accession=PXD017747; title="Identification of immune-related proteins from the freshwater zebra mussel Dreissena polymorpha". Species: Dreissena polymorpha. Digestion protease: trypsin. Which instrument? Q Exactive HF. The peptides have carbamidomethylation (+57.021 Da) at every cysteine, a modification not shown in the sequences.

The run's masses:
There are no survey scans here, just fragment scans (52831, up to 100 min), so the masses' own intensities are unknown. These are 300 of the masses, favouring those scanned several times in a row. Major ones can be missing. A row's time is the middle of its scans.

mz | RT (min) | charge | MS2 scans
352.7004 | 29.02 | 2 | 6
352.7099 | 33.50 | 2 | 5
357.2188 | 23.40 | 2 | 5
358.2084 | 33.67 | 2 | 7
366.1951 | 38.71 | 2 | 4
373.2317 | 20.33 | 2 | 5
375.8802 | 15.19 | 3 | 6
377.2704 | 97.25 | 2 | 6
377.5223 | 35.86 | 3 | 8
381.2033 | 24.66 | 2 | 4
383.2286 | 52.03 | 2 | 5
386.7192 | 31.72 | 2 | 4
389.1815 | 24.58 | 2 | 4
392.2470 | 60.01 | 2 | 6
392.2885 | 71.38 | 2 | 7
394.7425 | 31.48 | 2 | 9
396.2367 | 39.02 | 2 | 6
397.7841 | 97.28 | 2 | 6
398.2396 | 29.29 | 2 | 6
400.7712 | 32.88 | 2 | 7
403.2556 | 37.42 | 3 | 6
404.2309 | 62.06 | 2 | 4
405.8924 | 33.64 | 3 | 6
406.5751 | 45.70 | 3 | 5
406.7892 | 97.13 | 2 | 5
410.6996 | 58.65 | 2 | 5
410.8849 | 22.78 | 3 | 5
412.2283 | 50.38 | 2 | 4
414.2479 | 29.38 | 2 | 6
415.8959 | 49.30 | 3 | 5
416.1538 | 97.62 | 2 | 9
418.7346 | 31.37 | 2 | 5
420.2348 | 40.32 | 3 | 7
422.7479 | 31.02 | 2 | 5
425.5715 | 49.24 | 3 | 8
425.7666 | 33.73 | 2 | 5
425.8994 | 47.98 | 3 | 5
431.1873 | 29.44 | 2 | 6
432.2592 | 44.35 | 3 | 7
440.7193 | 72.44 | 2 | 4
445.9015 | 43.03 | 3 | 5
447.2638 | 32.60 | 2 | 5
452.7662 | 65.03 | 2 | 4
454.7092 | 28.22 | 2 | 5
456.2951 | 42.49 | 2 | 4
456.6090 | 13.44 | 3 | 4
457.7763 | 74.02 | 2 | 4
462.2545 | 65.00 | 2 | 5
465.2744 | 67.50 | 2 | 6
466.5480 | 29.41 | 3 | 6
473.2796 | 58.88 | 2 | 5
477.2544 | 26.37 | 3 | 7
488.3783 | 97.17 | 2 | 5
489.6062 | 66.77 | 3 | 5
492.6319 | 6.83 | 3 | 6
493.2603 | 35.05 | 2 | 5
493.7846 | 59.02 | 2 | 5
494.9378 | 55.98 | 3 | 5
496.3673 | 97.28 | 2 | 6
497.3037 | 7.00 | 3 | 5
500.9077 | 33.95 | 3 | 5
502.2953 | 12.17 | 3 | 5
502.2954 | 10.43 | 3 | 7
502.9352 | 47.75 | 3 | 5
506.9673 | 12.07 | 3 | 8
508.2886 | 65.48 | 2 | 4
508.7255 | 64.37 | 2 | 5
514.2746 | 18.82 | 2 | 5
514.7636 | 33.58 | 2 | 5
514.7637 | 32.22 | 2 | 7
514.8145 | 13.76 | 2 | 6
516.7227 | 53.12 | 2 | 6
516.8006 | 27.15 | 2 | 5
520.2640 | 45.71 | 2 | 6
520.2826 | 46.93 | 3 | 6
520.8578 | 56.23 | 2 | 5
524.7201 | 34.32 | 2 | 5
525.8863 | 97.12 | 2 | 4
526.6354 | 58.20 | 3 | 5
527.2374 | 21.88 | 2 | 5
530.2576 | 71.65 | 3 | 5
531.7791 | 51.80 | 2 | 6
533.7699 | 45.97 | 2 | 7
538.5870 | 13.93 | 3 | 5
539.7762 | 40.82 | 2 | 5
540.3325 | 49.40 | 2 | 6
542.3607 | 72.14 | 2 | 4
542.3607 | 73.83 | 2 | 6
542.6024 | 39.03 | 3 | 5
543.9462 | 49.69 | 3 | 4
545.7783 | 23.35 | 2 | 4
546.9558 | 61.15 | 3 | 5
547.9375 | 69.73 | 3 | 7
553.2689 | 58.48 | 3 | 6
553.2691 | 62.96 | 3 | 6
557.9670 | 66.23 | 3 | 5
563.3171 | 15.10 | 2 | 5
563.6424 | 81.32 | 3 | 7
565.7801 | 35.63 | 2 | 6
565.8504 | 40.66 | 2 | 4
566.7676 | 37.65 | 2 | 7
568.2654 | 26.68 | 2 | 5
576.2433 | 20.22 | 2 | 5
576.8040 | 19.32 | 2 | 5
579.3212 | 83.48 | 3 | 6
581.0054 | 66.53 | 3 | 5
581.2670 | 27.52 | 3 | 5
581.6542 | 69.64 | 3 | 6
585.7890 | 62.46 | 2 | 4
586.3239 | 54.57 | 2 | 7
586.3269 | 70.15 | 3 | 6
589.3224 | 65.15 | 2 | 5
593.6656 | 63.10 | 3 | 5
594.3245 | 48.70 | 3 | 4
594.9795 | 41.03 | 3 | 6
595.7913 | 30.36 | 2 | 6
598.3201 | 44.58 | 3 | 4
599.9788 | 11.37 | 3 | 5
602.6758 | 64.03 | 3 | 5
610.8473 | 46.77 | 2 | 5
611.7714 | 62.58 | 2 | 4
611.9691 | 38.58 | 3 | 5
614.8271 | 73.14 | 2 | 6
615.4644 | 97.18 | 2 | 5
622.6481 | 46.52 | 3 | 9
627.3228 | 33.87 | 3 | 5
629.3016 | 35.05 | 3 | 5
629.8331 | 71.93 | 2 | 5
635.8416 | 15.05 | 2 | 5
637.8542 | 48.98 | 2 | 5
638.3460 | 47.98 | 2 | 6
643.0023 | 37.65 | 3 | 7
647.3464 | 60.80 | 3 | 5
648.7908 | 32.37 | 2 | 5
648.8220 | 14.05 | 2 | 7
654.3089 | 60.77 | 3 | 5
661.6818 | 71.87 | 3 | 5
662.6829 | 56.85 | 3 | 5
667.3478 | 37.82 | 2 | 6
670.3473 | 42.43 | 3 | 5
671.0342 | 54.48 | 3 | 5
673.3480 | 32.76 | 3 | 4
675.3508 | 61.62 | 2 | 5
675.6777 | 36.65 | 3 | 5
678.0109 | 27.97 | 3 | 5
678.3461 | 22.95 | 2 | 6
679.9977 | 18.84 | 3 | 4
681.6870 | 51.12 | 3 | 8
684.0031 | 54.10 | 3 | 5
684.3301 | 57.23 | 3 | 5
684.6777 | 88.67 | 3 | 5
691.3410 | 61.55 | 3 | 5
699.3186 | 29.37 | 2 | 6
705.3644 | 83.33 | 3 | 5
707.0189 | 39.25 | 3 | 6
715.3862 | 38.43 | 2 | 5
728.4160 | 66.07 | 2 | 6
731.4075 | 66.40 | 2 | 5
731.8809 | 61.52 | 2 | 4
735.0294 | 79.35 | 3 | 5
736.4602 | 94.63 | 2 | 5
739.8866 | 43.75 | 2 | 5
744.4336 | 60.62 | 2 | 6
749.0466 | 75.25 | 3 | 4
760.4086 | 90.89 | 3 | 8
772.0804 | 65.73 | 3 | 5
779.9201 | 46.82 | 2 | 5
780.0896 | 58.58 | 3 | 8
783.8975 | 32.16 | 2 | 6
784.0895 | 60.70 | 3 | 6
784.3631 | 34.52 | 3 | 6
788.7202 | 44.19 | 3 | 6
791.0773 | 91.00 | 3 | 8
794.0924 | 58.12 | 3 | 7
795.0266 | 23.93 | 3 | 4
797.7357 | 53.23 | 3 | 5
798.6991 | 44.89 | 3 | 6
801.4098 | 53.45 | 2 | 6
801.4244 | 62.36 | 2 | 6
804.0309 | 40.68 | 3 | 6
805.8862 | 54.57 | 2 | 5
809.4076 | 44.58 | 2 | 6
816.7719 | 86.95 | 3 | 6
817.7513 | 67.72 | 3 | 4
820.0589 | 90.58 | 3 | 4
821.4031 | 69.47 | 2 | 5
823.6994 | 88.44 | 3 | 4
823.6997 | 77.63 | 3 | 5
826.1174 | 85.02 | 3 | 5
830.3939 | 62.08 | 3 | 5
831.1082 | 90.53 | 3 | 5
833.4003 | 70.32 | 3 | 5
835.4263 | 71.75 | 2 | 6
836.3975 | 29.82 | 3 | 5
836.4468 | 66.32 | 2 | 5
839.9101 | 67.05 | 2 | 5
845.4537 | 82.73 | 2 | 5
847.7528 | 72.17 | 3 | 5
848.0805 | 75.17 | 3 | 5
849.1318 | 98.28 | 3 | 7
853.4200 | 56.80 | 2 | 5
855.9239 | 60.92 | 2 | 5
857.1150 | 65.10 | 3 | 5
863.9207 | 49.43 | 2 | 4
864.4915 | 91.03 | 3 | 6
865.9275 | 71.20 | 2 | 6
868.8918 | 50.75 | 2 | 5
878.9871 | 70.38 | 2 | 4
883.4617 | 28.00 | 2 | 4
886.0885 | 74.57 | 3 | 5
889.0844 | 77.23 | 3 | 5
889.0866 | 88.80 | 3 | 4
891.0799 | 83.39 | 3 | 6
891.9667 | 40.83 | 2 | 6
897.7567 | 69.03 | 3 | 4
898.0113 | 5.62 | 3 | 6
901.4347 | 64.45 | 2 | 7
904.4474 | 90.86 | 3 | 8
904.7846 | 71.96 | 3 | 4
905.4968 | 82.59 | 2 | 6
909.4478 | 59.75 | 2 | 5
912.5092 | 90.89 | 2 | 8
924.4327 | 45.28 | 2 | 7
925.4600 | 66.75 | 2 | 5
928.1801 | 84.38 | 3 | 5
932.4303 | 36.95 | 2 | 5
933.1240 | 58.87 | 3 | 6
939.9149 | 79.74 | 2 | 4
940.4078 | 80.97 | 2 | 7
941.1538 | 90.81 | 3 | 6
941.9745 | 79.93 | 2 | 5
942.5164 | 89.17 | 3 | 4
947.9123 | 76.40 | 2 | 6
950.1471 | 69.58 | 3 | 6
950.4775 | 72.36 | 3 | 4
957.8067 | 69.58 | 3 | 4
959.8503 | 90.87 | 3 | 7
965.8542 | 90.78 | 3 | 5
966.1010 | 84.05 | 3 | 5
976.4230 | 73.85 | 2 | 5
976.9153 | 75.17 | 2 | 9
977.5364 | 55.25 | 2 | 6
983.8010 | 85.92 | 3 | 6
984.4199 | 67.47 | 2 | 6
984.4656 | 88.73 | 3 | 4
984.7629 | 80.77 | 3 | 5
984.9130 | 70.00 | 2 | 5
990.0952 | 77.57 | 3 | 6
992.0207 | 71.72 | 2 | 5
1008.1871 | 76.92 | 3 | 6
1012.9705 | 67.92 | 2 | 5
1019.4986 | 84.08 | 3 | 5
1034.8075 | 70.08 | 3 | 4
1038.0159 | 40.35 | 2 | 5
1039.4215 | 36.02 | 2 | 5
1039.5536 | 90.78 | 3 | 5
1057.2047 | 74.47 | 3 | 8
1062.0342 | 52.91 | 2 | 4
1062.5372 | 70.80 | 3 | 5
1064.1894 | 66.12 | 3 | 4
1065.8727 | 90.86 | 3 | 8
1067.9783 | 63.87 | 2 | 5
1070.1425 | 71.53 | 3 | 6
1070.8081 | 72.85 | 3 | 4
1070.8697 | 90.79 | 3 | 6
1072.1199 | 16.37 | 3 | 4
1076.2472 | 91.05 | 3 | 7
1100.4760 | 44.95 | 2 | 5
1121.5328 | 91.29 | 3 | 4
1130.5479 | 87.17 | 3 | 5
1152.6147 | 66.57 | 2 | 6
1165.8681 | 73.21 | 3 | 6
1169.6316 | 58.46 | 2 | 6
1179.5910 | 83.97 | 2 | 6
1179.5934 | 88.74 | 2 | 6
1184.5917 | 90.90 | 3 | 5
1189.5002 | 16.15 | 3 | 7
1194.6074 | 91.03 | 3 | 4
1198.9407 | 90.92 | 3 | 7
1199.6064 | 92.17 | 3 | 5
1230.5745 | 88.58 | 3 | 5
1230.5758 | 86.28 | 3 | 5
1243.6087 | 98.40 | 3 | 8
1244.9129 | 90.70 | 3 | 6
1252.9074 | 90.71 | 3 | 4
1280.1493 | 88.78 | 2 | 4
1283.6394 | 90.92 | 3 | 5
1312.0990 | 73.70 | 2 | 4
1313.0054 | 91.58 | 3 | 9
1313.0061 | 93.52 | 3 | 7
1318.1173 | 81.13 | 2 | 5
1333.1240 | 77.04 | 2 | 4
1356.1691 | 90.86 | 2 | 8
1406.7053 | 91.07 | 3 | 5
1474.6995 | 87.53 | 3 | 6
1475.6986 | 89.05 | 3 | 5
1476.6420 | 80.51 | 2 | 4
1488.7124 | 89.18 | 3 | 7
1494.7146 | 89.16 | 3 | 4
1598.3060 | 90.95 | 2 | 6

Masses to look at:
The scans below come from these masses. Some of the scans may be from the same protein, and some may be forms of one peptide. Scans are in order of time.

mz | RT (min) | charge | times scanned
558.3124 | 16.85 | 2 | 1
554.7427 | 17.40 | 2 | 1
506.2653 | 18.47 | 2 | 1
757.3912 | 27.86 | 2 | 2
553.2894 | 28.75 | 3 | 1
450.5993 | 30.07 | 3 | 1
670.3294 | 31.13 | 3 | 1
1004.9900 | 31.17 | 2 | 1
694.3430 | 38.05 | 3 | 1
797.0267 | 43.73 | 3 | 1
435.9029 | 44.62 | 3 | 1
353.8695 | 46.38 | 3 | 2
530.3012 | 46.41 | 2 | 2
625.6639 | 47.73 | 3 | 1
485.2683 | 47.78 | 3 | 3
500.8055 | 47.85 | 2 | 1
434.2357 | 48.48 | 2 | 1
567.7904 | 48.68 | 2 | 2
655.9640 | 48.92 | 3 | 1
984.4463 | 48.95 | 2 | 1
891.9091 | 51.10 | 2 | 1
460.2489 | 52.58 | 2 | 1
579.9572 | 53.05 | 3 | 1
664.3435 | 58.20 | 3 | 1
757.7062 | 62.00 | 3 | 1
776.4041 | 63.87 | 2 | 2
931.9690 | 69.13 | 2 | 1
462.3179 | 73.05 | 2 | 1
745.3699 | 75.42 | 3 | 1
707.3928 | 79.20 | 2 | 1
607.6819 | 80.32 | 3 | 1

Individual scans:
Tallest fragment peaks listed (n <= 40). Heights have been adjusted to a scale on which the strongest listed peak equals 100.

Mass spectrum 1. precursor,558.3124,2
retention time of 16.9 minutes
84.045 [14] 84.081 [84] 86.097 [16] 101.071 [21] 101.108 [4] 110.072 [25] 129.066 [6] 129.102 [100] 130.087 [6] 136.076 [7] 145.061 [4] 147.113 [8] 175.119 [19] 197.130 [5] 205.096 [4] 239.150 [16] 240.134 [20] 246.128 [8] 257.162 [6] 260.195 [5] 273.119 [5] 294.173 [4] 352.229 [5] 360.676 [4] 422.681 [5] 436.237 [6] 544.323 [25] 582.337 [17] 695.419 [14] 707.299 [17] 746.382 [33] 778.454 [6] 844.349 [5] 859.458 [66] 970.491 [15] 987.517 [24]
Best hit: KQISDLQQR, almost certain
What each peak is:
84.045: imm(Q-NH3)
84.081: imm(K-NH3)
86.097: imm(L/I)
101.071: imm(Q)
101.108: a(1)
175.119: y(1)
239.150: b(2)-H2O
240.134: b(2)-NH3
257.162: b(2)
544.323: y(4)
746.382: y(6)
859.458: y(7)
970.491: y(8)-NH3
987.517: y(8)

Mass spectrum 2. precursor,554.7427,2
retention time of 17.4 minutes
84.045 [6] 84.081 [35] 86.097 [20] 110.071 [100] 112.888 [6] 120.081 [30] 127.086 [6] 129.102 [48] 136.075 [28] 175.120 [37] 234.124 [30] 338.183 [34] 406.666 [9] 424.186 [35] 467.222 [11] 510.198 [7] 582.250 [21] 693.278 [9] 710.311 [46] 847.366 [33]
Best hit: NFHQDEYR, almost certain
What each peak is:
84.045: imm(E-H2O)
110.071: imm(H)
120.081: imm(F)
136.075: imm(Y)
175.120: y(1)
234.124: a(2)
338.183: y(2)
424.186: y(6)++
467.222: y(3)
582.250: y(4)
693.278: y(5)-NH3
710.311: y(5)
847.366: y(6)

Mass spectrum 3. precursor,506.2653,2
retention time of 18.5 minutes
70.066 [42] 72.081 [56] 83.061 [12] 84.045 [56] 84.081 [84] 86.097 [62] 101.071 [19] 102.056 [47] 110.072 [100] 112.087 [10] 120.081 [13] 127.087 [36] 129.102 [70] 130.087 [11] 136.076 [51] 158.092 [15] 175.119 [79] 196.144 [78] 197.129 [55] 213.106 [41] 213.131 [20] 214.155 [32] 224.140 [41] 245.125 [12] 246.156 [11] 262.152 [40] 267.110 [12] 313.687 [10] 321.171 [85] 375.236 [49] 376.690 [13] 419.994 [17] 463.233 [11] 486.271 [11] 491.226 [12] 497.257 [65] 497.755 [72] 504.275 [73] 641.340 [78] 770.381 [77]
Best hit: QLEHELSR, almost certain
What each peak is:
84.045: imm(E-H2O)
86.097: imm(L/I)
101.071: a(1)
102.056: imm(E)
110.072: imm(H)
112.087: imm(R-NH3)
158.092: y(1)-NH3
175.119: y(1)
214.155: a(2)
224.140: b(2)-H2O
245.125: y(2)-NH3
262.152: y(2)
267.110: internal-EH
321.171: y(5)++
375.236: y(3)
376.690: y(6)-H2O++
486.271: y(4)-H2O
491.226: b(4)-NH3
497.257: prec-H2O++
497.755: prec-NH3++
504.275: y(4)
641.340: y(5)
770.381: y(6)

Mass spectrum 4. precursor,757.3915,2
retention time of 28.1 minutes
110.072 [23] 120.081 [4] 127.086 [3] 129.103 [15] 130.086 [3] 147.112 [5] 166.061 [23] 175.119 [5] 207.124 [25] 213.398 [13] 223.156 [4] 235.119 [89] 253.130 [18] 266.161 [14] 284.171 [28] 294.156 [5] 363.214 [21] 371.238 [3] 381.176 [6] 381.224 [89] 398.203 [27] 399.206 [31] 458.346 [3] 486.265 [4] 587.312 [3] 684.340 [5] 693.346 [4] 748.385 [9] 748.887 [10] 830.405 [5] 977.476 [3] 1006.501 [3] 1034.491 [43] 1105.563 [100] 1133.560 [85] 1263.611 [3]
Best hit: LTRDETNFGVPHK, almost certain
What each peak is:
110.072: imm(H)
120.081: imm(F)
129.103: y(1)-H2O
130.086: y(1)-NH3
147.112: y(1)
207.124: internal-PH-CO
235.119: internal-PH
266.161: y(2)-H2O
284.171: y(2)
363.214: y(3)-H2O
371.238: b(3)
381.224: y(3)
486.265: b(4)
684.340: b(12)++
748.385: prec-H2O++
748.887: prec-NH3++
830.405: b(7)
977.476: b(8)
1006.501: a(9)
1034.491: b(9)
1105.563: a(10)
1133.560: b(10)

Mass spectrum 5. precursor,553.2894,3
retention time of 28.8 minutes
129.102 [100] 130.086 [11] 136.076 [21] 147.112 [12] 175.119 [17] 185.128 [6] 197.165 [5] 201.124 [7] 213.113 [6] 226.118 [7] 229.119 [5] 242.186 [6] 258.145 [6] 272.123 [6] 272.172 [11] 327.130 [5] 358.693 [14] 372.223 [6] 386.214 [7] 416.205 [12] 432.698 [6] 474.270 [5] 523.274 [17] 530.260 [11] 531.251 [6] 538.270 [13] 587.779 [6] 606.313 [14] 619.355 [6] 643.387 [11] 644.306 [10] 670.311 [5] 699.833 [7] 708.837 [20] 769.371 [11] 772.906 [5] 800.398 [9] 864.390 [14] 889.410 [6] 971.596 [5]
Best hit: LKELDIDDQQRER, almost certain
What each peak is:
175.119: y(1)
242.186: b(2)
358.693: y(5)++
416.205: y(6)++
530.260: y(8)++
587.779: y(9)++
699.833: y(11)-H2O++
708.837: y(11)++

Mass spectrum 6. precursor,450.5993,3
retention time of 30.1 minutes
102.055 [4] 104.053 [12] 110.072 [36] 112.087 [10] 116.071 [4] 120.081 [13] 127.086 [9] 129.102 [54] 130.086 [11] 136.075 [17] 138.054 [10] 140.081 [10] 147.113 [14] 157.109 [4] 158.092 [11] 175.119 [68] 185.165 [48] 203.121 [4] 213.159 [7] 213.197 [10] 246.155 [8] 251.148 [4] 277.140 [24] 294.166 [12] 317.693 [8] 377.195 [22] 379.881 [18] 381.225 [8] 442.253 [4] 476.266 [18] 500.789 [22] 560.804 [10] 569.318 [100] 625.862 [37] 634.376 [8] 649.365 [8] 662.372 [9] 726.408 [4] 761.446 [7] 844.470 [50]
Best hit: VLHRPTGLVMAR, almost certain
What each peak is:
104.053: imm(M)
110.072: imm(H)
112.087: imm(R-NH3)
157.109: y(1)-H2O
158.092: y(1)-NH3
175.119: y(1)
185.165: a(2)
213.159: b(2)
246.155: y(2)
251.148: internal-LH
294.166: internal-HR
377.195: y(3)
379.881: y(10)+++
381.225: b(7)++
476.266: y(4)
500.789: y(9)++
560.804: y(10)-NH3++
569.318: y(10)++
625.862: y(11)++
761.446: b(7)
844.470: y(8)

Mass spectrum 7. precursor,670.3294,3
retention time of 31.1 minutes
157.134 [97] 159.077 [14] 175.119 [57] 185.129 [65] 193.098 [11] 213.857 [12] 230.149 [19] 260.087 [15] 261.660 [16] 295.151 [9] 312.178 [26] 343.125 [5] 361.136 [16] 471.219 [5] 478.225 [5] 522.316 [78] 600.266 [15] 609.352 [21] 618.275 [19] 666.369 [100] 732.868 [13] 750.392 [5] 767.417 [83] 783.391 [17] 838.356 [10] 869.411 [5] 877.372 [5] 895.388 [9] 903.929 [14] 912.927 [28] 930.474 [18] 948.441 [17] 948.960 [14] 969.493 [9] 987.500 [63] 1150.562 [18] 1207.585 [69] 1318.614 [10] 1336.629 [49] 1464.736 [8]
Best hit: LASGDTKEGYGYTGSPIHR, almost certain
What each peak is:
157.134: a(2)
159.077: internal-AS
175.119: y(1)
185.129: b(2)
230.149: internal-TK
260.087: internal-SGD
261.660: y(4)++
295.151: y(2)-NH3
312.178: y(2)
361.136: internal-SGDT
522.316: y(4)
609.352: y(5)
666.369: y(6)
732.868: y(13)++
750.392: y(7)-NH3
767.417: y(7)
783.391: y(14)++
869.411: y(16)++
903.929: y(17)-H2O++
912.927: y(17)++
930.474: y(8)
948.441: y(18)++
969.493: y(9)-H2O
987.500: y(9)
1150.562: y(10)
1207.585: y(11)
1318.614: y(12)-H2O
1336.629: y(12)
1464.736: y(13)

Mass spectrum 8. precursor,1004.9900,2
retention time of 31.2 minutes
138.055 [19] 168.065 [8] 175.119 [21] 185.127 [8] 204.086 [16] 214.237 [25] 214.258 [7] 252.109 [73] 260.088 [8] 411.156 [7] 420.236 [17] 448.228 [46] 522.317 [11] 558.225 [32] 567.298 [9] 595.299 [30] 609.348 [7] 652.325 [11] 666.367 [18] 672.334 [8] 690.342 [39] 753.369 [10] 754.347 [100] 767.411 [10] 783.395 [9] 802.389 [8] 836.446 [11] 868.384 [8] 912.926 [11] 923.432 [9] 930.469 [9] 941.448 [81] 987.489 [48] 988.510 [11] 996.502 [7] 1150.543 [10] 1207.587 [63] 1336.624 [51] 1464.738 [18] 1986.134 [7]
Same neutral mass as scan 7, at another charge and at about the same time. Recurring here: scan 7's y(8), y(9), y(10), y(11), y(12), y(13), y(14)++ and y(17)++.
Best hit: LASGDTKEGYGYTGSPIHR, almost certain
What each peak is:
175.119: y(1)
185.127: b(2)
260.088: internal-SGD
522.317: y(4)
595.299: y(11)-H2O++
609.348: y(5)
666.367: y(6)
767.411: y(7)
783.395: y(14)++
802.389: b(8)
912.926: y(17)++
930.469: y(8)
987.489: y(9)
1150.543: y(10)
1207.587: y(11)
1336.624: y(12)
1464.738: y(13)

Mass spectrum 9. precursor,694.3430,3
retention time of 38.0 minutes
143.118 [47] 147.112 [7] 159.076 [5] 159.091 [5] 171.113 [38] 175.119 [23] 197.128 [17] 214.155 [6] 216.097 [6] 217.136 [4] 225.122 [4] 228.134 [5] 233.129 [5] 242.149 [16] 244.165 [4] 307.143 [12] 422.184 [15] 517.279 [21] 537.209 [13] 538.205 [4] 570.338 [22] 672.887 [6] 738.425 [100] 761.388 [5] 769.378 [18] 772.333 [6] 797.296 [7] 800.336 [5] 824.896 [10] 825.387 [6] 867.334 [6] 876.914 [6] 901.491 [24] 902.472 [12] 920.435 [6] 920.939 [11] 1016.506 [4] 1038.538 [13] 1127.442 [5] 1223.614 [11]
Best hit: GLASSQGQEGGAHYPAPGLGAR, highly likely
What each peak is:
143.118: a(2)
159.076: internal-AS
171.113: b(2)
175.119: y(1)
214.155: a(3)
216.097: internal-SQ
228.134: internal-GLG
242.149: b(3)
570.338: y(6)
738.425: y(8)
769.378: y(16)++
824.896: y(17)-NH3++
876.914: y(18)++
901.491: y(9)
920.435: y(19)++
920.939: y(19)++ M+1
1038.538: y(10)
1223.614: y(13)

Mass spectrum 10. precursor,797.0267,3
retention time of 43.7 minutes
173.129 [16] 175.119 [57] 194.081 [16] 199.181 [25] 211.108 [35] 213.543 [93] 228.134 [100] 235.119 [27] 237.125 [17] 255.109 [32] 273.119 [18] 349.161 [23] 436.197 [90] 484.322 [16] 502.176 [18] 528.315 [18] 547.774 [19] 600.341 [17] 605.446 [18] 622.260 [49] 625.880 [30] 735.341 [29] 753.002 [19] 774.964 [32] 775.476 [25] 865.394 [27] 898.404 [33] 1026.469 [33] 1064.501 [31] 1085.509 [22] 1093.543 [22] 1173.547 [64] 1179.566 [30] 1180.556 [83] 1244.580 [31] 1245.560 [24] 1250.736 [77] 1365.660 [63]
Best hit: VQMDGQPHNHAFQYIADCTR selected as M+1, almost certain
What each peak is:
175.119: y(1)
211.108: b(2)-NH3
228.134: b(2)
349.161: internal-PHN
436.197: y(3)
622.260: y(5)
735.341: y(6)
865.394: y(14)++
898.404: y(7)
1026.469: y(8)
1173.547: y(9)
1244.580: y(10)

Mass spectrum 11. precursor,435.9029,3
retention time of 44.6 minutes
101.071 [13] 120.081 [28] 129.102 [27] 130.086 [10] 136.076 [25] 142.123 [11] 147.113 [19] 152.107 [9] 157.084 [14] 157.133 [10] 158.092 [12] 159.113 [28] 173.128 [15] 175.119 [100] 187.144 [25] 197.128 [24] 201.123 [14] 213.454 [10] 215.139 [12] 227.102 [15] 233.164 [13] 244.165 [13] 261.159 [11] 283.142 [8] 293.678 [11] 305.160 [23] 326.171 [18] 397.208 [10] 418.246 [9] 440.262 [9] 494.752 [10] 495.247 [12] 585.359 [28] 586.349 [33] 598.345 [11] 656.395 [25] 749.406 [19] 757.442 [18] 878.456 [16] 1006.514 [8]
Best hit: ISVQEYPWKR, almost certain
What each peak is:
101.071: imm(Q)
136.076: imm(Y)
158.092: y(1)-NH3
173.128: a(2)
175.119: y(1)
201.123: b(2)
293.678: y(4)++
494.752: y(7)-H2O++
495.247: y(7)-NH3++
586.349: y(4)
749.406: y(5)
878.456: y(6)
1006.514: y(7)

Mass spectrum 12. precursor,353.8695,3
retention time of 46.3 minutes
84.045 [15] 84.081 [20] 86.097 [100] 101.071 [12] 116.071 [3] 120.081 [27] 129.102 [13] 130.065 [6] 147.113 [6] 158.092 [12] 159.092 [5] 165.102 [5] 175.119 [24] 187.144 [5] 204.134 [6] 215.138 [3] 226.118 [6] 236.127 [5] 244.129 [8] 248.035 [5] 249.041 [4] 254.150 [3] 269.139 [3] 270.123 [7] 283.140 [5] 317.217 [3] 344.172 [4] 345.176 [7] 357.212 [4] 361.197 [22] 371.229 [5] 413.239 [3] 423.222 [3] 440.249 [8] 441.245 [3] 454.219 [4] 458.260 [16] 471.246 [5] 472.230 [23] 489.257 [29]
Best hit: DKTLIQWR, almost certain
What each peak is:
84.045: imm(Q-NH3)
84.081: imm(K-NH3)
86.097: imm(L/I)
101.071: imm(Q)
158.092: y(1)-NH3
159.092: imm(W)
175.119: y(1)
187.144: internal-TL-CO
215.138: internal-TL
226.118: b(2)-H2O
244.129: b(2)
344.172: y(2)-NH3
345.176: b(3)
361.197: y(2)
440.249: b(4)-H2O
458.260: b(4)
471.246: y(3)-H2O
472.230: y(3)-NH3
489.257: y(3)

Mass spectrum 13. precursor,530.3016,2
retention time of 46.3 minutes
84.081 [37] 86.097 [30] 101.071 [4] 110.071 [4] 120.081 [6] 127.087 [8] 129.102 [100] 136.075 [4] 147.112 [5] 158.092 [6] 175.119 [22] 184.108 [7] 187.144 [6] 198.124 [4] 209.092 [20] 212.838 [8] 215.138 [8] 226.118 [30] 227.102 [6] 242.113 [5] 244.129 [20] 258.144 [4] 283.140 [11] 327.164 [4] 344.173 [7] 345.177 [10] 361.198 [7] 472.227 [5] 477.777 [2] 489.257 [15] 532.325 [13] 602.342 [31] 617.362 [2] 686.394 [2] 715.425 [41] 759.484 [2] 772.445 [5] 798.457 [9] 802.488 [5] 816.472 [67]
Same neutral mass as scan 12, at another charge and at about the same time. Shared peaks include scan 12's b(2), b(3), y(1), y(2) and y(3).
Best hit: DKTLIQWR, almost certain
What each peak is:
84.081: imm(K-NH3)
86.097: imm(L/I)
101.071: imm(Q)
158.092: y(1)-NH3
175.119: y(1)
187.144: internal-TL-CO
215.138: internal-TL
226.118: b(2)-H2O
227.102: b(2)-NH3
244.129: b(2)
327.164: b(3)-H2O
344.173: y(2)-NH3
345.177: b(3)
361.198: y(2)
472.227: y(3)-NH3
489.257: y(3)
602.342: y(4)
715.425: y(5)
798.457: y(6)-H2O
816.472: y(6)

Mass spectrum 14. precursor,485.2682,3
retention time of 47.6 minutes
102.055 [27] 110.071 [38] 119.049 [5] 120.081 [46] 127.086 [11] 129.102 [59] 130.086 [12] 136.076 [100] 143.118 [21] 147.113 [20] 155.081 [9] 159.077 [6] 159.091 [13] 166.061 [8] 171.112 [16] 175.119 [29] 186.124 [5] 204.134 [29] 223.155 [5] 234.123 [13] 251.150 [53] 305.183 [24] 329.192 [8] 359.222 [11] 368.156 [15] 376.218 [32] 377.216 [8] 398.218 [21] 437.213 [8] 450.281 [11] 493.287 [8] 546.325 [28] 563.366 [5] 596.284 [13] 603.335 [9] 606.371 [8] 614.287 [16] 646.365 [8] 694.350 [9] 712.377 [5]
Best hit: TEHLVNPGIK[+43.0058]FR, about even
What each peak is:
102.055: imm(E)
110.071: imm(H)
120.081: imm(F)
175.119: y(1)
368.156: b(3)
493.287: y(3)
606.371: y(4)
646.365: y(5)-NH3
694.350: b(6)

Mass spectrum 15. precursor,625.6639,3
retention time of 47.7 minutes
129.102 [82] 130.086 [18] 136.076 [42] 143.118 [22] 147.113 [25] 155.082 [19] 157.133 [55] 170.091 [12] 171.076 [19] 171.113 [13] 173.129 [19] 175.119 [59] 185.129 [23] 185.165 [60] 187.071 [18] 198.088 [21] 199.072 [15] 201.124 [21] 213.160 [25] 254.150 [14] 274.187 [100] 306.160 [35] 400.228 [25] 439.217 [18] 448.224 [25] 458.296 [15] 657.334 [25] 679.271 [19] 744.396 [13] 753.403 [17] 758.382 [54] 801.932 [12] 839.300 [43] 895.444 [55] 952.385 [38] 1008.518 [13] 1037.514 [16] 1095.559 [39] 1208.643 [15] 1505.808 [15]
Best hit: QSGPPSLLSIHTQEPQR, almost certain
What each peak is:
175.119: y(1)
198.088: b(2)-H2O
199.072: b(2)-NH3
400.228: y(3)
439.217: y(7)-H2O++
448.224: y(7)++
657.334: y(5)
744.396: y(13)-H2O++
753.403: y(13)++
758.382: y(6)
801.932: y(14)++
895.444: y(7)
1008.518: y(8)
1095.559: y(9)
1208.643: y(10)
1505.808: y(13)

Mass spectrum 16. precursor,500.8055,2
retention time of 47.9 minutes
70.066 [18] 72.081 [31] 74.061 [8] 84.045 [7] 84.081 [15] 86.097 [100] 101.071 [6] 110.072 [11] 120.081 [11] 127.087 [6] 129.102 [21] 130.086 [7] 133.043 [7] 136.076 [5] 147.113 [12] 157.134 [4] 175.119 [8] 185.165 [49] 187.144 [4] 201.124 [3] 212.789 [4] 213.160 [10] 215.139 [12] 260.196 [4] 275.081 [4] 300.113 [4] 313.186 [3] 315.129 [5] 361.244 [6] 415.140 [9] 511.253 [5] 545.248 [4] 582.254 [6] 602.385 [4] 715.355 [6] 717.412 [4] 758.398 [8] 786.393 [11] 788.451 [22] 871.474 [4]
Best hit: VIADQLTIK, almost certain
What each peak is:
72.081: imm(V)
74.061: imm(T)
84.045: imm(Q-NH3)
84.081: imm(K-NH3)
86.097: imm(L/I)
101.071: imm(Q)
129.102: y(1)-H2O
130.086: y(1)-NH3
147.113: y(1)
185.165: a(2)
187.144: internal-LT-CO
213.160: b(2)
215.139: internal-LT
260.196: y(2)
315.129: internal-ADQ
361.244: y(3)
602.385: y(5)
717.412: y(6)
788.451: y(7)

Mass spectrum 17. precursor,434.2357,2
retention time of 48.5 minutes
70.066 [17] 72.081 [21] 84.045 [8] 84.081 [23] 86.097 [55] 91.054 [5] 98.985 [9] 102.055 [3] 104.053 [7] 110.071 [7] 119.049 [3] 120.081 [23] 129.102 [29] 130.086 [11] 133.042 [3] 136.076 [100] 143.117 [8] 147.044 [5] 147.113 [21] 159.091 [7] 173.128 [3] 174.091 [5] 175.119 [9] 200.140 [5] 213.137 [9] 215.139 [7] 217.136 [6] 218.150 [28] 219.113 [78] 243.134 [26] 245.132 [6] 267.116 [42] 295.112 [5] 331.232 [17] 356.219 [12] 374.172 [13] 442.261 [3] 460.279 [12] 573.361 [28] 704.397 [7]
Best hit: YMIEIAK, almost certain
What each peak is:
84.045: imm(E-H2O)
84.081: imm(K-NH3)
86.097: imm(L/I)
102.055: imm(E)
104.053: imm(M)
129.102: y(1)-H2O
130.086: y(1)-NH3
136.076: imm(Y)
147.113: y(1)
200.140: y(2)-H2O
215.139: internal-IE-CO
217.136: internal-MI-CO
218.150: y(2)
243.134: internal-IE
245.132: internal-MI
267.116: a(2)
295.112: b(2)
331.232: y(3)
356.219: internal-IEI
374.172: internal-MIE
442.261: y(4)-H2O
460.279: y(4)
573.361: y(5)
704.397: y(6)

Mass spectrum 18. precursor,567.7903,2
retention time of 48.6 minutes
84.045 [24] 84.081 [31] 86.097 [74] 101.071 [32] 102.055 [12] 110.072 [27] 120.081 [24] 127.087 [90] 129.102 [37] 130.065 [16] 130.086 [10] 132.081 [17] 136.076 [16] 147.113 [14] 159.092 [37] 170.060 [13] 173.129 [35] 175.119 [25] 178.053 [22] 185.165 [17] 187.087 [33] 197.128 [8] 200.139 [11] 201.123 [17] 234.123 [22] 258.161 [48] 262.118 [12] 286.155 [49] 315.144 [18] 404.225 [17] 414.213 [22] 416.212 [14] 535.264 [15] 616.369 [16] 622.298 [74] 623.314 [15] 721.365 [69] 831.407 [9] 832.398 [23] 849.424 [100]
Best hit: VWQVSMAASR, almost certain
What each peak is:
84.045: imm(Q-NH3)
101.071: imm(Q)
159.092: imm(W)
175.119: y(1)
258.161: a(2)
286.155: b(2)
315.144: internal-WQ
404.225: y(4)
414.213: b(3)
416.212: y(8)-H2O++
535.264: y(5)
622.298: y(6)
721.365: y(7)
831.407: y(8)-H2O
832.398: y(8)-NH3
849.424: y(8)

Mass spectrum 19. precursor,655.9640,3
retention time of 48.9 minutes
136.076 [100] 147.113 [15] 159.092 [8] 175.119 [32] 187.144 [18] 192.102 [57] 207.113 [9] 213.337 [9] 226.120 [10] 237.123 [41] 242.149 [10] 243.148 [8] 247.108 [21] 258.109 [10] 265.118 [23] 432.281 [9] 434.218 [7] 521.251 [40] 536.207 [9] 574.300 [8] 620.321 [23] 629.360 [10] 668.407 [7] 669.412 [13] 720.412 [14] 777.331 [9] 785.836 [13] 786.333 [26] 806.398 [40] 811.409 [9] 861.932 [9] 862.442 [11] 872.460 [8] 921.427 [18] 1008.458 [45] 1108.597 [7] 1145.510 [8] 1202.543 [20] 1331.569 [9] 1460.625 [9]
Best hit: YTIQEEGHSDWVSCVR, almost certain
What each peak is:
136.076: imm(Y)
159.092: imm(W)
175.119: y(1)
237.123: a(2)
242.149: internal-IQ
247.108: b(2)-H2O
258.109: internal-QE
265.118: b(2)
434.218: y(3)
521.251: y(4)
620.321: y(5)
785.836: y(13)-H2O++
786.333: y(13)-NH3++
806.398: y(6)
921.427: y(7)
1008.458: y(8)
1145.510: y(9)
1202.543: y(10)
1331.569: y(11)
1460.625: y(12)

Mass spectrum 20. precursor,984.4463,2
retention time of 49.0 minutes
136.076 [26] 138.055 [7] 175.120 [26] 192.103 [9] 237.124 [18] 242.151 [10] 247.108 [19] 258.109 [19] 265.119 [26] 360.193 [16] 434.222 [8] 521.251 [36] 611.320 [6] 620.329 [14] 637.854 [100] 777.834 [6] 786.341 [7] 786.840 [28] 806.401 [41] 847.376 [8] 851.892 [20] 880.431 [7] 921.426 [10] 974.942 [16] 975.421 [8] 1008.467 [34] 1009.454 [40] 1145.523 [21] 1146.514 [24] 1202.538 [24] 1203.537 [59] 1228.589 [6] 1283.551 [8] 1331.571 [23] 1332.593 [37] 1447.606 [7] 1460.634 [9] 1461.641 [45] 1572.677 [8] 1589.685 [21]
Best hit: YTIQEEGHSDWVSCVR selected as M+2, highly likely; or YTIQ[+0.9840]EEGHSDWVSCVR selected as M+1, less likely
What each peak is under the best match:
136.076: imm(Y)
175.120: y(1)
237.124: a(2)
242.151: internal-IQ
247.108: b(2)-H2O
258.109: internal-QE
265.119: b(2)
360.193: b(3)-H2O
434.222: y(3)
521.251: y(4)
620.329: y(5)
786.341: y(13)-NH3++
786.840: y(13)-NH3++ M+1
806.401: y(6)
921.426: y(7)
974.942: prec-NH3++
1008.467: y(8)
1145.523: y(9)
1202.538: y(10)
1203.537: y(10) M+1
1331.571: y(11)
1460.634: y(12)
1461.641: y(12) M+1

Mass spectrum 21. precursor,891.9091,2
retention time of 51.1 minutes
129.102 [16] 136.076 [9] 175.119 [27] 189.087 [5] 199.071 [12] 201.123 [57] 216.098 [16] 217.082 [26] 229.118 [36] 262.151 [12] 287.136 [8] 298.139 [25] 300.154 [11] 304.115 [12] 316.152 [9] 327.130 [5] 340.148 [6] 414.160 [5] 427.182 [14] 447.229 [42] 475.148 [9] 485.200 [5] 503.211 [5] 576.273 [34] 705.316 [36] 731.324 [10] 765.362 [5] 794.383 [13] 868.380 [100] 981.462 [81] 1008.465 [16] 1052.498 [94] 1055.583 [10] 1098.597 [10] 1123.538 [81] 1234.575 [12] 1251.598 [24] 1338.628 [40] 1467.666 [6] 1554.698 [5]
Best hit: DLSESQAALYEEGQSR, almost certain
What each peak is:
136.076: imm(Y)
175.119: y(1)
189.087: internal-SE-CO
199.071: internal-SE-H2O
201.123: a(2)
216.098: internal-SQ
217.082: internal-SE
229.118: b(2)
262.151: y(2)
287.136: internal-SQA
298.139: b(3)-H2O
304.115: internal-SES
316.152: b(3)
427.182: b(4)-H2O
447.229: y(4)
576.273: y(5)
705.316: y(6)
731.324: b(7)
868.380: y(7)
981.462: y(8)
1052.498: y(9)
1123.538: y(10)
1234.575: y(11)-NH3
1251.598: y(11)
1338.628: y(12)
1467.666: y(13)
1554.698: y(14)

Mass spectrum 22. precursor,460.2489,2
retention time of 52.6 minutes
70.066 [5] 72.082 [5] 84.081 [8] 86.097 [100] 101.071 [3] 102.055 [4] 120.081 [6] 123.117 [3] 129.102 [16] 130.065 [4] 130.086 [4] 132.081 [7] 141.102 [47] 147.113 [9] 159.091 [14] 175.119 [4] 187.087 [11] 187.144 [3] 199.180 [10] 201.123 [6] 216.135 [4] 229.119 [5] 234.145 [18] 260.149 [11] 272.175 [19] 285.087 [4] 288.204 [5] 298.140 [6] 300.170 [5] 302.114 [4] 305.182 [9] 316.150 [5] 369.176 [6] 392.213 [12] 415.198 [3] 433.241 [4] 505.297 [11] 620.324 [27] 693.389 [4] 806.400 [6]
Best hit: LWDLSASK, almost certain
What each peak is:
84.081: imm(K-NH3)
86.097: imm(L/I)
129.102: y(1)-H2O
130.086: y(1)-NH3
147.113: y(1)
159.091: imm(W)
201.123: internal-LS
216.135: y(2)-H2O
229.119: internal-DL
234.145: y(2)
272.175: a(2)
298.140: internal-DLS-H2O
300.170: b(2)
302.114: internal-WD
305.182: y(3)
316.150: internal-DLS
392.213: y(4)
415.198: b(3)
505.297: y(5)
620.324: y(6)
806.400: y(7)

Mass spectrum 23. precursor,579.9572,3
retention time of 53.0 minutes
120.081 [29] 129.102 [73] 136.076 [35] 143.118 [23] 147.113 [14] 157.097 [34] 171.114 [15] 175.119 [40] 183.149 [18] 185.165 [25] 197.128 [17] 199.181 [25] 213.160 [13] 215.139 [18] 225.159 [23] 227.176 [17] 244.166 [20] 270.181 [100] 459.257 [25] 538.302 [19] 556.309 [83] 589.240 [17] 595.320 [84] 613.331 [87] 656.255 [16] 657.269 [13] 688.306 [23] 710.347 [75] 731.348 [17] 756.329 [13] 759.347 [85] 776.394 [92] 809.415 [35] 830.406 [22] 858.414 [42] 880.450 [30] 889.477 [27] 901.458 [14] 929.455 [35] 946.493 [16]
Best hit: MGREDVAVAVDGSLYR, almost certain
What each peak is:
136.076: imm(Y)
175.119: y(1)
270.181: internal-VAV
538.302: y(4)
589.240: b(5)
595.320: y(5)
688.306: b(6)
710.347: y(6)
731.348: a(7)
759.347: b(7)
809.415: y(7)
858.414: b(8)
880.450: y(8)
901.458: a(9)
929.455: b(9)

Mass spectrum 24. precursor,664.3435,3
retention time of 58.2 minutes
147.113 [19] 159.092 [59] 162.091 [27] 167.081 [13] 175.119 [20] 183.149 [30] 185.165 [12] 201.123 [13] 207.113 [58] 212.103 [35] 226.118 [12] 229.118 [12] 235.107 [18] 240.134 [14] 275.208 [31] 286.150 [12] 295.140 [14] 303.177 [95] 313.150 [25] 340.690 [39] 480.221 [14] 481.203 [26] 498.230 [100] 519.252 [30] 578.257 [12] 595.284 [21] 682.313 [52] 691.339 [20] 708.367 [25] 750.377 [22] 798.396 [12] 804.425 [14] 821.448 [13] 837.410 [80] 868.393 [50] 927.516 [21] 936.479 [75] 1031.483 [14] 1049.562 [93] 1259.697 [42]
Best hit: FSPNTANPIIVSSSWDKK, highly likely
What each peak is:
147.113: y(1)
159.092: imm(W)
207.113: a(2)
235.107: b(2)
275.208: y(2)
295.140: internal-PNT-H2O
313.150: internal-PNT
498.230: internal-PNTAN
595.284: internal-PNTANP
750.377: y(6)
837.410: y(7)
936.479: y(8)
1049.562: y(9)
1259.697: y(11)

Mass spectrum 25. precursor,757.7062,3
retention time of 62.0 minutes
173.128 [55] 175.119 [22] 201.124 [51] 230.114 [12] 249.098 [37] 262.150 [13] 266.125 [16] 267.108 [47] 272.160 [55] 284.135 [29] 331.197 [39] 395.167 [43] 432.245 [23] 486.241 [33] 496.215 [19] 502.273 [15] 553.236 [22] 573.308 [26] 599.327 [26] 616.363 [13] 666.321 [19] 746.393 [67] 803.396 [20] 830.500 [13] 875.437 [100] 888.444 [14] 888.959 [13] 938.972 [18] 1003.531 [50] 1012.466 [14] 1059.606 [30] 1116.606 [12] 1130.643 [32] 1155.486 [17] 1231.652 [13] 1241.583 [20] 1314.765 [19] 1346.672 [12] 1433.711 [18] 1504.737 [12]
Best hit: [+42.0106]-SHQTGITASDDLKEFLSHSR, almost certain
What each peak is:
173.128: internal-LS-CO
175.119: y(1)
201.124: internal-LS
230.114: internal-QT
249.098: b(2)-H2O
262.150: y(2)
266.125: internal-HQ
267.108: b(2)
272.160: internal-TGI
395.167: b(3)
486.241: y(4)
496.215: b(4)
502.273: y(8)++
553.236: b(5)
599.327: y(5)
666.321: b(6)
746.393: y(6)
803.396: y(14)++
875.437: y(7)
888.444: y(16)++
938.972: y(17)++
1003.531: y(8)
1116.606: y(9)
1155.486: b(11)
1231.652: y(10)
1346.672: y(11)
1433.711: y(12)
1504.737: y(13)

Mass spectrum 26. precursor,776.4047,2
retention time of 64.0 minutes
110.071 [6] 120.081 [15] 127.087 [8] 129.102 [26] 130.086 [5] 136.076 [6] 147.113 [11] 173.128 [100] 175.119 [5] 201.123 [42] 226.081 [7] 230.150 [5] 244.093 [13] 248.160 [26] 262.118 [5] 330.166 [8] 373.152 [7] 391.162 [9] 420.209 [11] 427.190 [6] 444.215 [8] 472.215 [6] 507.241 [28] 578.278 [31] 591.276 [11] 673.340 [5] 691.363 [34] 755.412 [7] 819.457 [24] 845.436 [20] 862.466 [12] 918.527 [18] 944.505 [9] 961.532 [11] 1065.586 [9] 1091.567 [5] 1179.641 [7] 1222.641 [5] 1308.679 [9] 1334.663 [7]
Best hit: TVENFVK[+43.0058]LASGDTK, highly likely
What each peak is:
120.081: imm(F)
129.102: y(1)-H2O
130.086: y(1)-NH3
147.113: y(1)
173.128: a(2)
201.123: b(2)
226.081: internal-EN-H2O
230.150: y(2)-H2O
244.093: internal-EN
248.160: y(2)
262.118: internal-NF
330.166: b(3)
373.152: internal-ENF-H2O
391.162: internal-ENF
420.209: y(4)
507.241: y(5)
578.278: y(6)
591.276: b(5)
691.363: y(7)
845.436: y(8)-NH3
862.466: y(8)
944.505: y(9)-NH3
961.532: y(9)
1091.567: y(10)-NH3
1222.641: y(11)
1334.663: y(12)-NH3

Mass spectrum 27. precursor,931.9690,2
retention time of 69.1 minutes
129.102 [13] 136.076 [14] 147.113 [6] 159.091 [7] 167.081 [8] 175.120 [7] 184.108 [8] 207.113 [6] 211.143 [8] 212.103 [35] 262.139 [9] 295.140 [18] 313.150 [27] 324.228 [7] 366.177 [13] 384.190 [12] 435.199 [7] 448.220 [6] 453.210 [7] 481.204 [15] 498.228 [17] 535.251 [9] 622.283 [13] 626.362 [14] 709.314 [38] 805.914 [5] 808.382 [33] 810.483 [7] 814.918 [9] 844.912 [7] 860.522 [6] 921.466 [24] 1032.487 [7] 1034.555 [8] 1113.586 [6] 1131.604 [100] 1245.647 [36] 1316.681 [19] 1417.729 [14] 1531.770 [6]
Relative to scan 24, the neutral mass is about 128.09 Da lighter. Shared peaks include scan 24's y(1). Moved by the same mass: that scan's y(6) to 622.283 (y(5) here), y(7) to 709.314 (y(6) here), y(8) to 808.382 (y(7) here), y(9) to 921.466 (y(8) here), y(11) to 1131.604 (y(10) here).
Best hit: FSPNTANPIIVSSSWDK, almost certain
What each peak is:
129.102: y(1)-H2O
147.113: y(1)
159.091: imm(W)
184.108: internal-PN-CO
207.113: a(2)
211.143: internal-PI
212.103: internal-PN
262.139: y(2)
295.140: internal-PNT-H2O
313.150: internal-PNT
324.228: internal-PII
384.190: internal-PNTA
448.220: y(3)
498.228: internal-PNTAN
535.251: y(4)
622.283: y(5)
709.314: y(6)
805.914: y(15)-H2O++
808.382: y(7)
814.918: y(15)++
921.466: y(8)
1034.555: y(9)
1113.586: y(10)-H2O
1131.604: y(10)
1245.647: y(11)
1316.681: y(12)
1417.729: y(13)
1531.770: y(14)

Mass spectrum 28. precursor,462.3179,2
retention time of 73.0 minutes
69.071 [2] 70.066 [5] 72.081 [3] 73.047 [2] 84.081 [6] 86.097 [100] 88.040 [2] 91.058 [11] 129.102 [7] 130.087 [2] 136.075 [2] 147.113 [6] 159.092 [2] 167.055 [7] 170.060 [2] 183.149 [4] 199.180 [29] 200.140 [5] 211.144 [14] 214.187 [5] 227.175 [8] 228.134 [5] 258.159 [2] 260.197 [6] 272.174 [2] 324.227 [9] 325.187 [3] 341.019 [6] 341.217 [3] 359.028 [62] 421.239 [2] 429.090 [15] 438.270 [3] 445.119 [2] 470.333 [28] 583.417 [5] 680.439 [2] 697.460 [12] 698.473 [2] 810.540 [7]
Best hit: ILNLPLIK, almost certain
What each peak is:
70.066: imm(P)
84.081: imm(K-NH3)
86.097: imm(L/I)
129.102: y(1)-H2O
130.087: y(1)-NH3
147.113: y(1)
183.149: internal-LP-CO
199.180: a(2)
200.140: internal-LN-CO
211.144: internal-LP
227.175: b(2)
228.134: internal-LN
260.197: y(2)
324.227: internal-LPL
325.187: internal-NLP
341.217: b(3)
438.270: internal-LNLP
470.333: y(4)
583.417: y(5)
680.439: y(6)-NH3
697.460: y(6)
810.540: y(7)

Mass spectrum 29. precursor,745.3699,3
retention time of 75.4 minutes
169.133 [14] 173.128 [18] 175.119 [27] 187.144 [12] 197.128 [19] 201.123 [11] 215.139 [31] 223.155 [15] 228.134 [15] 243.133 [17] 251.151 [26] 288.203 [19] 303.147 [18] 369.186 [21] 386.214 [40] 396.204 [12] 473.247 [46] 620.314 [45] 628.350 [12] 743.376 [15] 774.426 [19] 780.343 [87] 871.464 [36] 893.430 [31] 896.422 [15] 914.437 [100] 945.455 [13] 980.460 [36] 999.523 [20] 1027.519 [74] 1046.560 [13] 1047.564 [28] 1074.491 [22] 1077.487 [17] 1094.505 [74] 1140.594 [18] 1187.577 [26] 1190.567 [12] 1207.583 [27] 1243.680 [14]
Best hit: HLYTLDGGGIINSLCFSPNR, almost certain
What each peak is:
173.128: internal-SL-CO
175.119: y(1)
187.144: internal-TL-CO
197.128: internal-TL-H2O
201.123: internal-SL
215.139: internal-TL
223.155: a(2)
228.134: internal-IN
251.151: b(2)
369.186: y(3)-NH3
386.214: y(3)
396.204: b(3)-H2O
473.247: y(4)
620.314: y(5)
628.350: b(5)
743.376: b(6)
780.343: y(6)
893.430: y(7)
896.422: b(9)-H2O
914.437: b(9)
980.460: y(8)
999.523: a(10)
1027.519: b(10)
1077.487: y(9)-NH3
1094.505: y(9)
1140.594: b(11)
1190.567: y(10)-NH3
1207.583: y(10)

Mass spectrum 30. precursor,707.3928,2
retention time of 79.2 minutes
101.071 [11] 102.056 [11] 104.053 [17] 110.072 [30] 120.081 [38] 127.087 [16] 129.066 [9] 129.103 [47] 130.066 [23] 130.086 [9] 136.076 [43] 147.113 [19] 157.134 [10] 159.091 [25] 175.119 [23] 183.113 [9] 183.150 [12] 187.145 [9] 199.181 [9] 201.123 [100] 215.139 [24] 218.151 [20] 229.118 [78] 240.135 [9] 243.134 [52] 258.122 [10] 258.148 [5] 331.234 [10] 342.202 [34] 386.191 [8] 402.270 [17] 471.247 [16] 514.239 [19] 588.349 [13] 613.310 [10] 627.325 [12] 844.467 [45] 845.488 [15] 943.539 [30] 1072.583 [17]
Best hit: DILEVGAQWAIAK, almost certain
What each peak is:
101.071: imm(Q)
102.056: imm(E)
129.066: internal-GA
129.103: y(1)-H2O
130.086: y(1)-NH3
147.113: y(1)
159.091: imm(W)
201.123: a(2)
215.139: internal-LE-CO
218.151: y(2)
229.118: b(2)
243.134: internal-LE
258.122: internal-WA
331.234: y(3)
342.202: b(3)
402.270: y(4)
471.247: b(4)
588.349: y(5)
844.467: y(8)
943.539: y(9)
1072.583: y(10)

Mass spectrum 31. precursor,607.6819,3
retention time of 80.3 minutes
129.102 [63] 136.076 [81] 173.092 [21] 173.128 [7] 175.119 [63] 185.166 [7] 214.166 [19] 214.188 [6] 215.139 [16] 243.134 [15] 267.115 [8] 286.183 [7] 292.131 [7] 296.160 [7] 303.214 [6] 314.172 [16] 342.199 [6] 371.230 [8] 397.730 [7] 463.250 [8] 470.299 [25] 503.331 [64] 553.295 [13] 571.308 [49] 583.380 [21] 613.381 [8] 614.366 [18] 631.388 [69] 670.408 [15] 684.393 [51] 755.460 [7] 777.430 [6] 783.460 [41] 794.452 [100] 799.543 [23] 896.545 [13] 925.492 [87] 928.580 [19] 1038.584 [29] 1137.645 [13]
Best hit: [+42.0106]-ASLKEIVIMYQSLKR, almost certain
What each peak is:
136.076: imm(Y)
173.092: a(2)
175.119: y(1)
215.139: internal-EI-CO
243.134: internal-EI
292.131: internal-YQ
296.160: b(3)-H2O
303.214: y(2)
314.172: b(3)
371.230: internal-LKE
397.730: y(6)++
463.250: y(7)++
470.299: internal-KEIV
503.331: y(4)
553.295: b(5)-H2O
571.308: b(5)
613.381: y(5)-H2O
614.366: y(5)-NH3
631.388: y(5)
684.393: b(6)
777.430: y(6)-NH3
783.460: b(7)
794.452: y(6)
896.545: b(8)
925.492: y(7)
1038.584: y(8)
1137.645: y(9)

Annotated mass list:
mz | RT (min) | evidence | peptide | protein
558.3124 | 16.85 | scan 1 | KQISDLQQR | non-specific serine/threonine protein kinase (A0A9D3YCQ6)
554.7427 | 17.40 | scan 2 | NFHQDEYR | Uricase (A0A9D4J5L0)
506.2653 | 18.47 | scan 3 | QLEHELSR | non-specific serine/threonine protein kinase (A0A9D3YCQ6)
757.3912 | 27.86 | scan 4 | LTRDETNFGVPHK | Small ribosomal subunit protein RACK1 (A0A9D4LPD0)
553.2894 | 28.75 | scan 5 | LKELDIDDQQRER | mitogen-activated protein kinase kinase (A0A9D4KBZ0)
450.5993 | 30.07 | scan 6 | VLHRPTGLVMAR | mitogen-activated protein kinase kinase (A0A9D4KBZ0)
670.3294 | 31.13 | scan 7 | LASGDTKEGYGYTGSPIHR | Peptidyl-prolyl cis-trans isomerase (A0A9D4E4F8)
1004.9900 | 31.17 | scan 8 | LASGDTKEGYGYTGSPIHR | Peptidyl-prolyl cis-trans isomerase (A0A9D4E4F8)
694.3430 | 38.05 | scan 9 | GLASSQGQEGGAHYPAPGLGAR | SAP domain-containing protein (A0A9D4L8W3)
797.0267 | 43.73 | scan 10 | VQMDGQPHNHAFQYIADCTR selected as M+1 | Uricase (A0A9D4J5L0)
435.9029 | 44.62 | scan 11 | ISVQEYPWKR | Uricase (A0A9D4J5L0)
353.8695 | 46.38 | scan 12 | DKTLIQWR | Small ribosomal subunit protein RACK1 (A0A9D4LPD0)
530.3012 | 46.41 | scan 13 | DKTLIQWR | Small ribosomal subunit protein RACK1 (A0A9D4LPD0)
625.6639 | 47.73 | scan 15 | QSGPPSLLSIHTQEPQR | SAP domain-containing protein (A0A9D4L8W3)
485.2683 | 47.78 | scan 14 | TEHLVNPGIK[+43.0058]FR (only a guess) | Phosphotransferase (A0A9D3YYE7), if the peptide is right
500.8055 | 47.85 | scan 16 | VIADQLTIK | IST1 homolog (A0A9D4CHE0)
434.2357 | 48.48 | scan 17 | YMIEIAK | IST1 homolog (A0A9D4CHE0)
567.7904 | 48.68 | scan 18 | VWQVSMAASR | Small ribosomal subunit protein RACK1 (A0A9D4LPD0)
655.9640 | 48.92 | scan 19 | YTIQEEGHSDWVSCVR | Small ribosomal subunit protein RACK1 (A0A9D4LPD0)
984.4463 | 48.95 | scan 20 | YTIQEEGHSDWVSCVR selected as M+2 | Small ribosomal subunit protein RACK1 (A0A9D4LPD0)
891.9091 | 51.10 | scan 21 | DLSESQAALYEEGQSR | non-specific serine/threonine protein kinase (A0A9D3YCQ6)
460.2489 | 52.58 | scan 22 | LWDLSASK | Small ribosomal subunit protein RACK1 (A0A9D4LPD0)
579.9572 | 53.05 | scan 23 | MGREDVAVAVDGSLYR | Phosphotransferase (A0A9D3YYE7)
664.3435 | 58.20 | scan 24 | FSPNTANPIIVSSSWDKK | Small ribosomal subunit protein RACK1 (A0A9D4LPD0)
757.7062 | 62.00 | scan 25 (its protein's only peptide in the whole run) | [+42.0106]-SHQTGITASDDLKEFLSHSR | Uncharacterized protein (A0A9D4H3G3) (rests on one peptide)
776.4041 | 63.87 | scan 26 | TVENFVK[+43.0058]LASGDTK | Peptidyl-prolyl cis-trans isomerase (A0A9D4E4F8)
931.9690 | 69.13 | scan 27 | FSPNTANPIIVSSSWDK | Small ribosomal subunit protein RACK1 (A0A9D4LPD0)
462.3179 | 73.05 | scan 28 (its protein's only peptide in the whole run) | ILNLPLIK | Gamma-soluble NSF attachment protein (A0A9D4II96) (rests on one peptide)
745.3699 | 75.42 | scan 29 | HLYTLDGGGIINSLCFSPNR | Small ribosomal subunit protein RACK1 (A0A9D4LPD0)
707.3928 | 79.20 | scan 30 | DILEVGAQWAIAK | 26S proteasome non-ATPase regulatory subunit 8 (A0A9D4R311)
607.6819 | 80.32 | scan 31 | [+42.0106]-ASLKEIVIMYQSLKR | 26S proteasome non-ATPase regulatory subunit 8 (A0A9D4R311)

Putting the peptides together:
- Scans 1, 3 and 21: 3 peptides of non-specific serine/threonine protein kinase (DPMN_085435, A0A9D3YCQ6). These scans cover residues 455-462, 503-511 and 1008-1023 of its 1321 residues.
- Scans 2, 10 and 11: 3 peptides of Uricase (DPMN_152901, A0A9D4J5L0). These scans cover residues 104-133 and 166-173 of its 303 residues.
- Scans 4, 12, 13, 18, 19, 20, 22, 24, 27 and 29: 8 peptides of Small ribosomal subunit protein RACK1 (DPMN_025472, A0A9D4LPD0). These scans cover residues 33-53, 85-92, 136-169, 222-241 and 305-314 of its 314 residues.
- Scans 5 and 6: 2 peptides of mitogen-activated protein kinase kinase (DPMN_110400, A0A9D4KBZ0). These scans cover residues 39-51 and 87-98 of its 328 residues.
- Scans 7, 8 and 26: 2 peptides of Peptidyl-prolyl cis-trans isomerase (DPMN_174275, A0A9D4E4F8). These scans cover residues 61-86 of its 213 residues.
- Scans 9 and 15: 2 peptides of SAP domain-containing protein (DPMN_095967, A0A9D4L8W3). These scans cover residues 72-110 of its 1155 residues.
- Scans 16 and 17: 2 peptides of IST1 homolog (DPMN_050532, A0A9D4CHE0). These scans cover residues 119-127 and 165-171 of its 361 residues.
- Scans 30 and 31: 2 peptides of 26S proteasome non-ATPase regulatory subunit 8 (DPMN_094849, A0A9D4R311). These scans cover residues 2-16 and 62-74 of its 265 residues.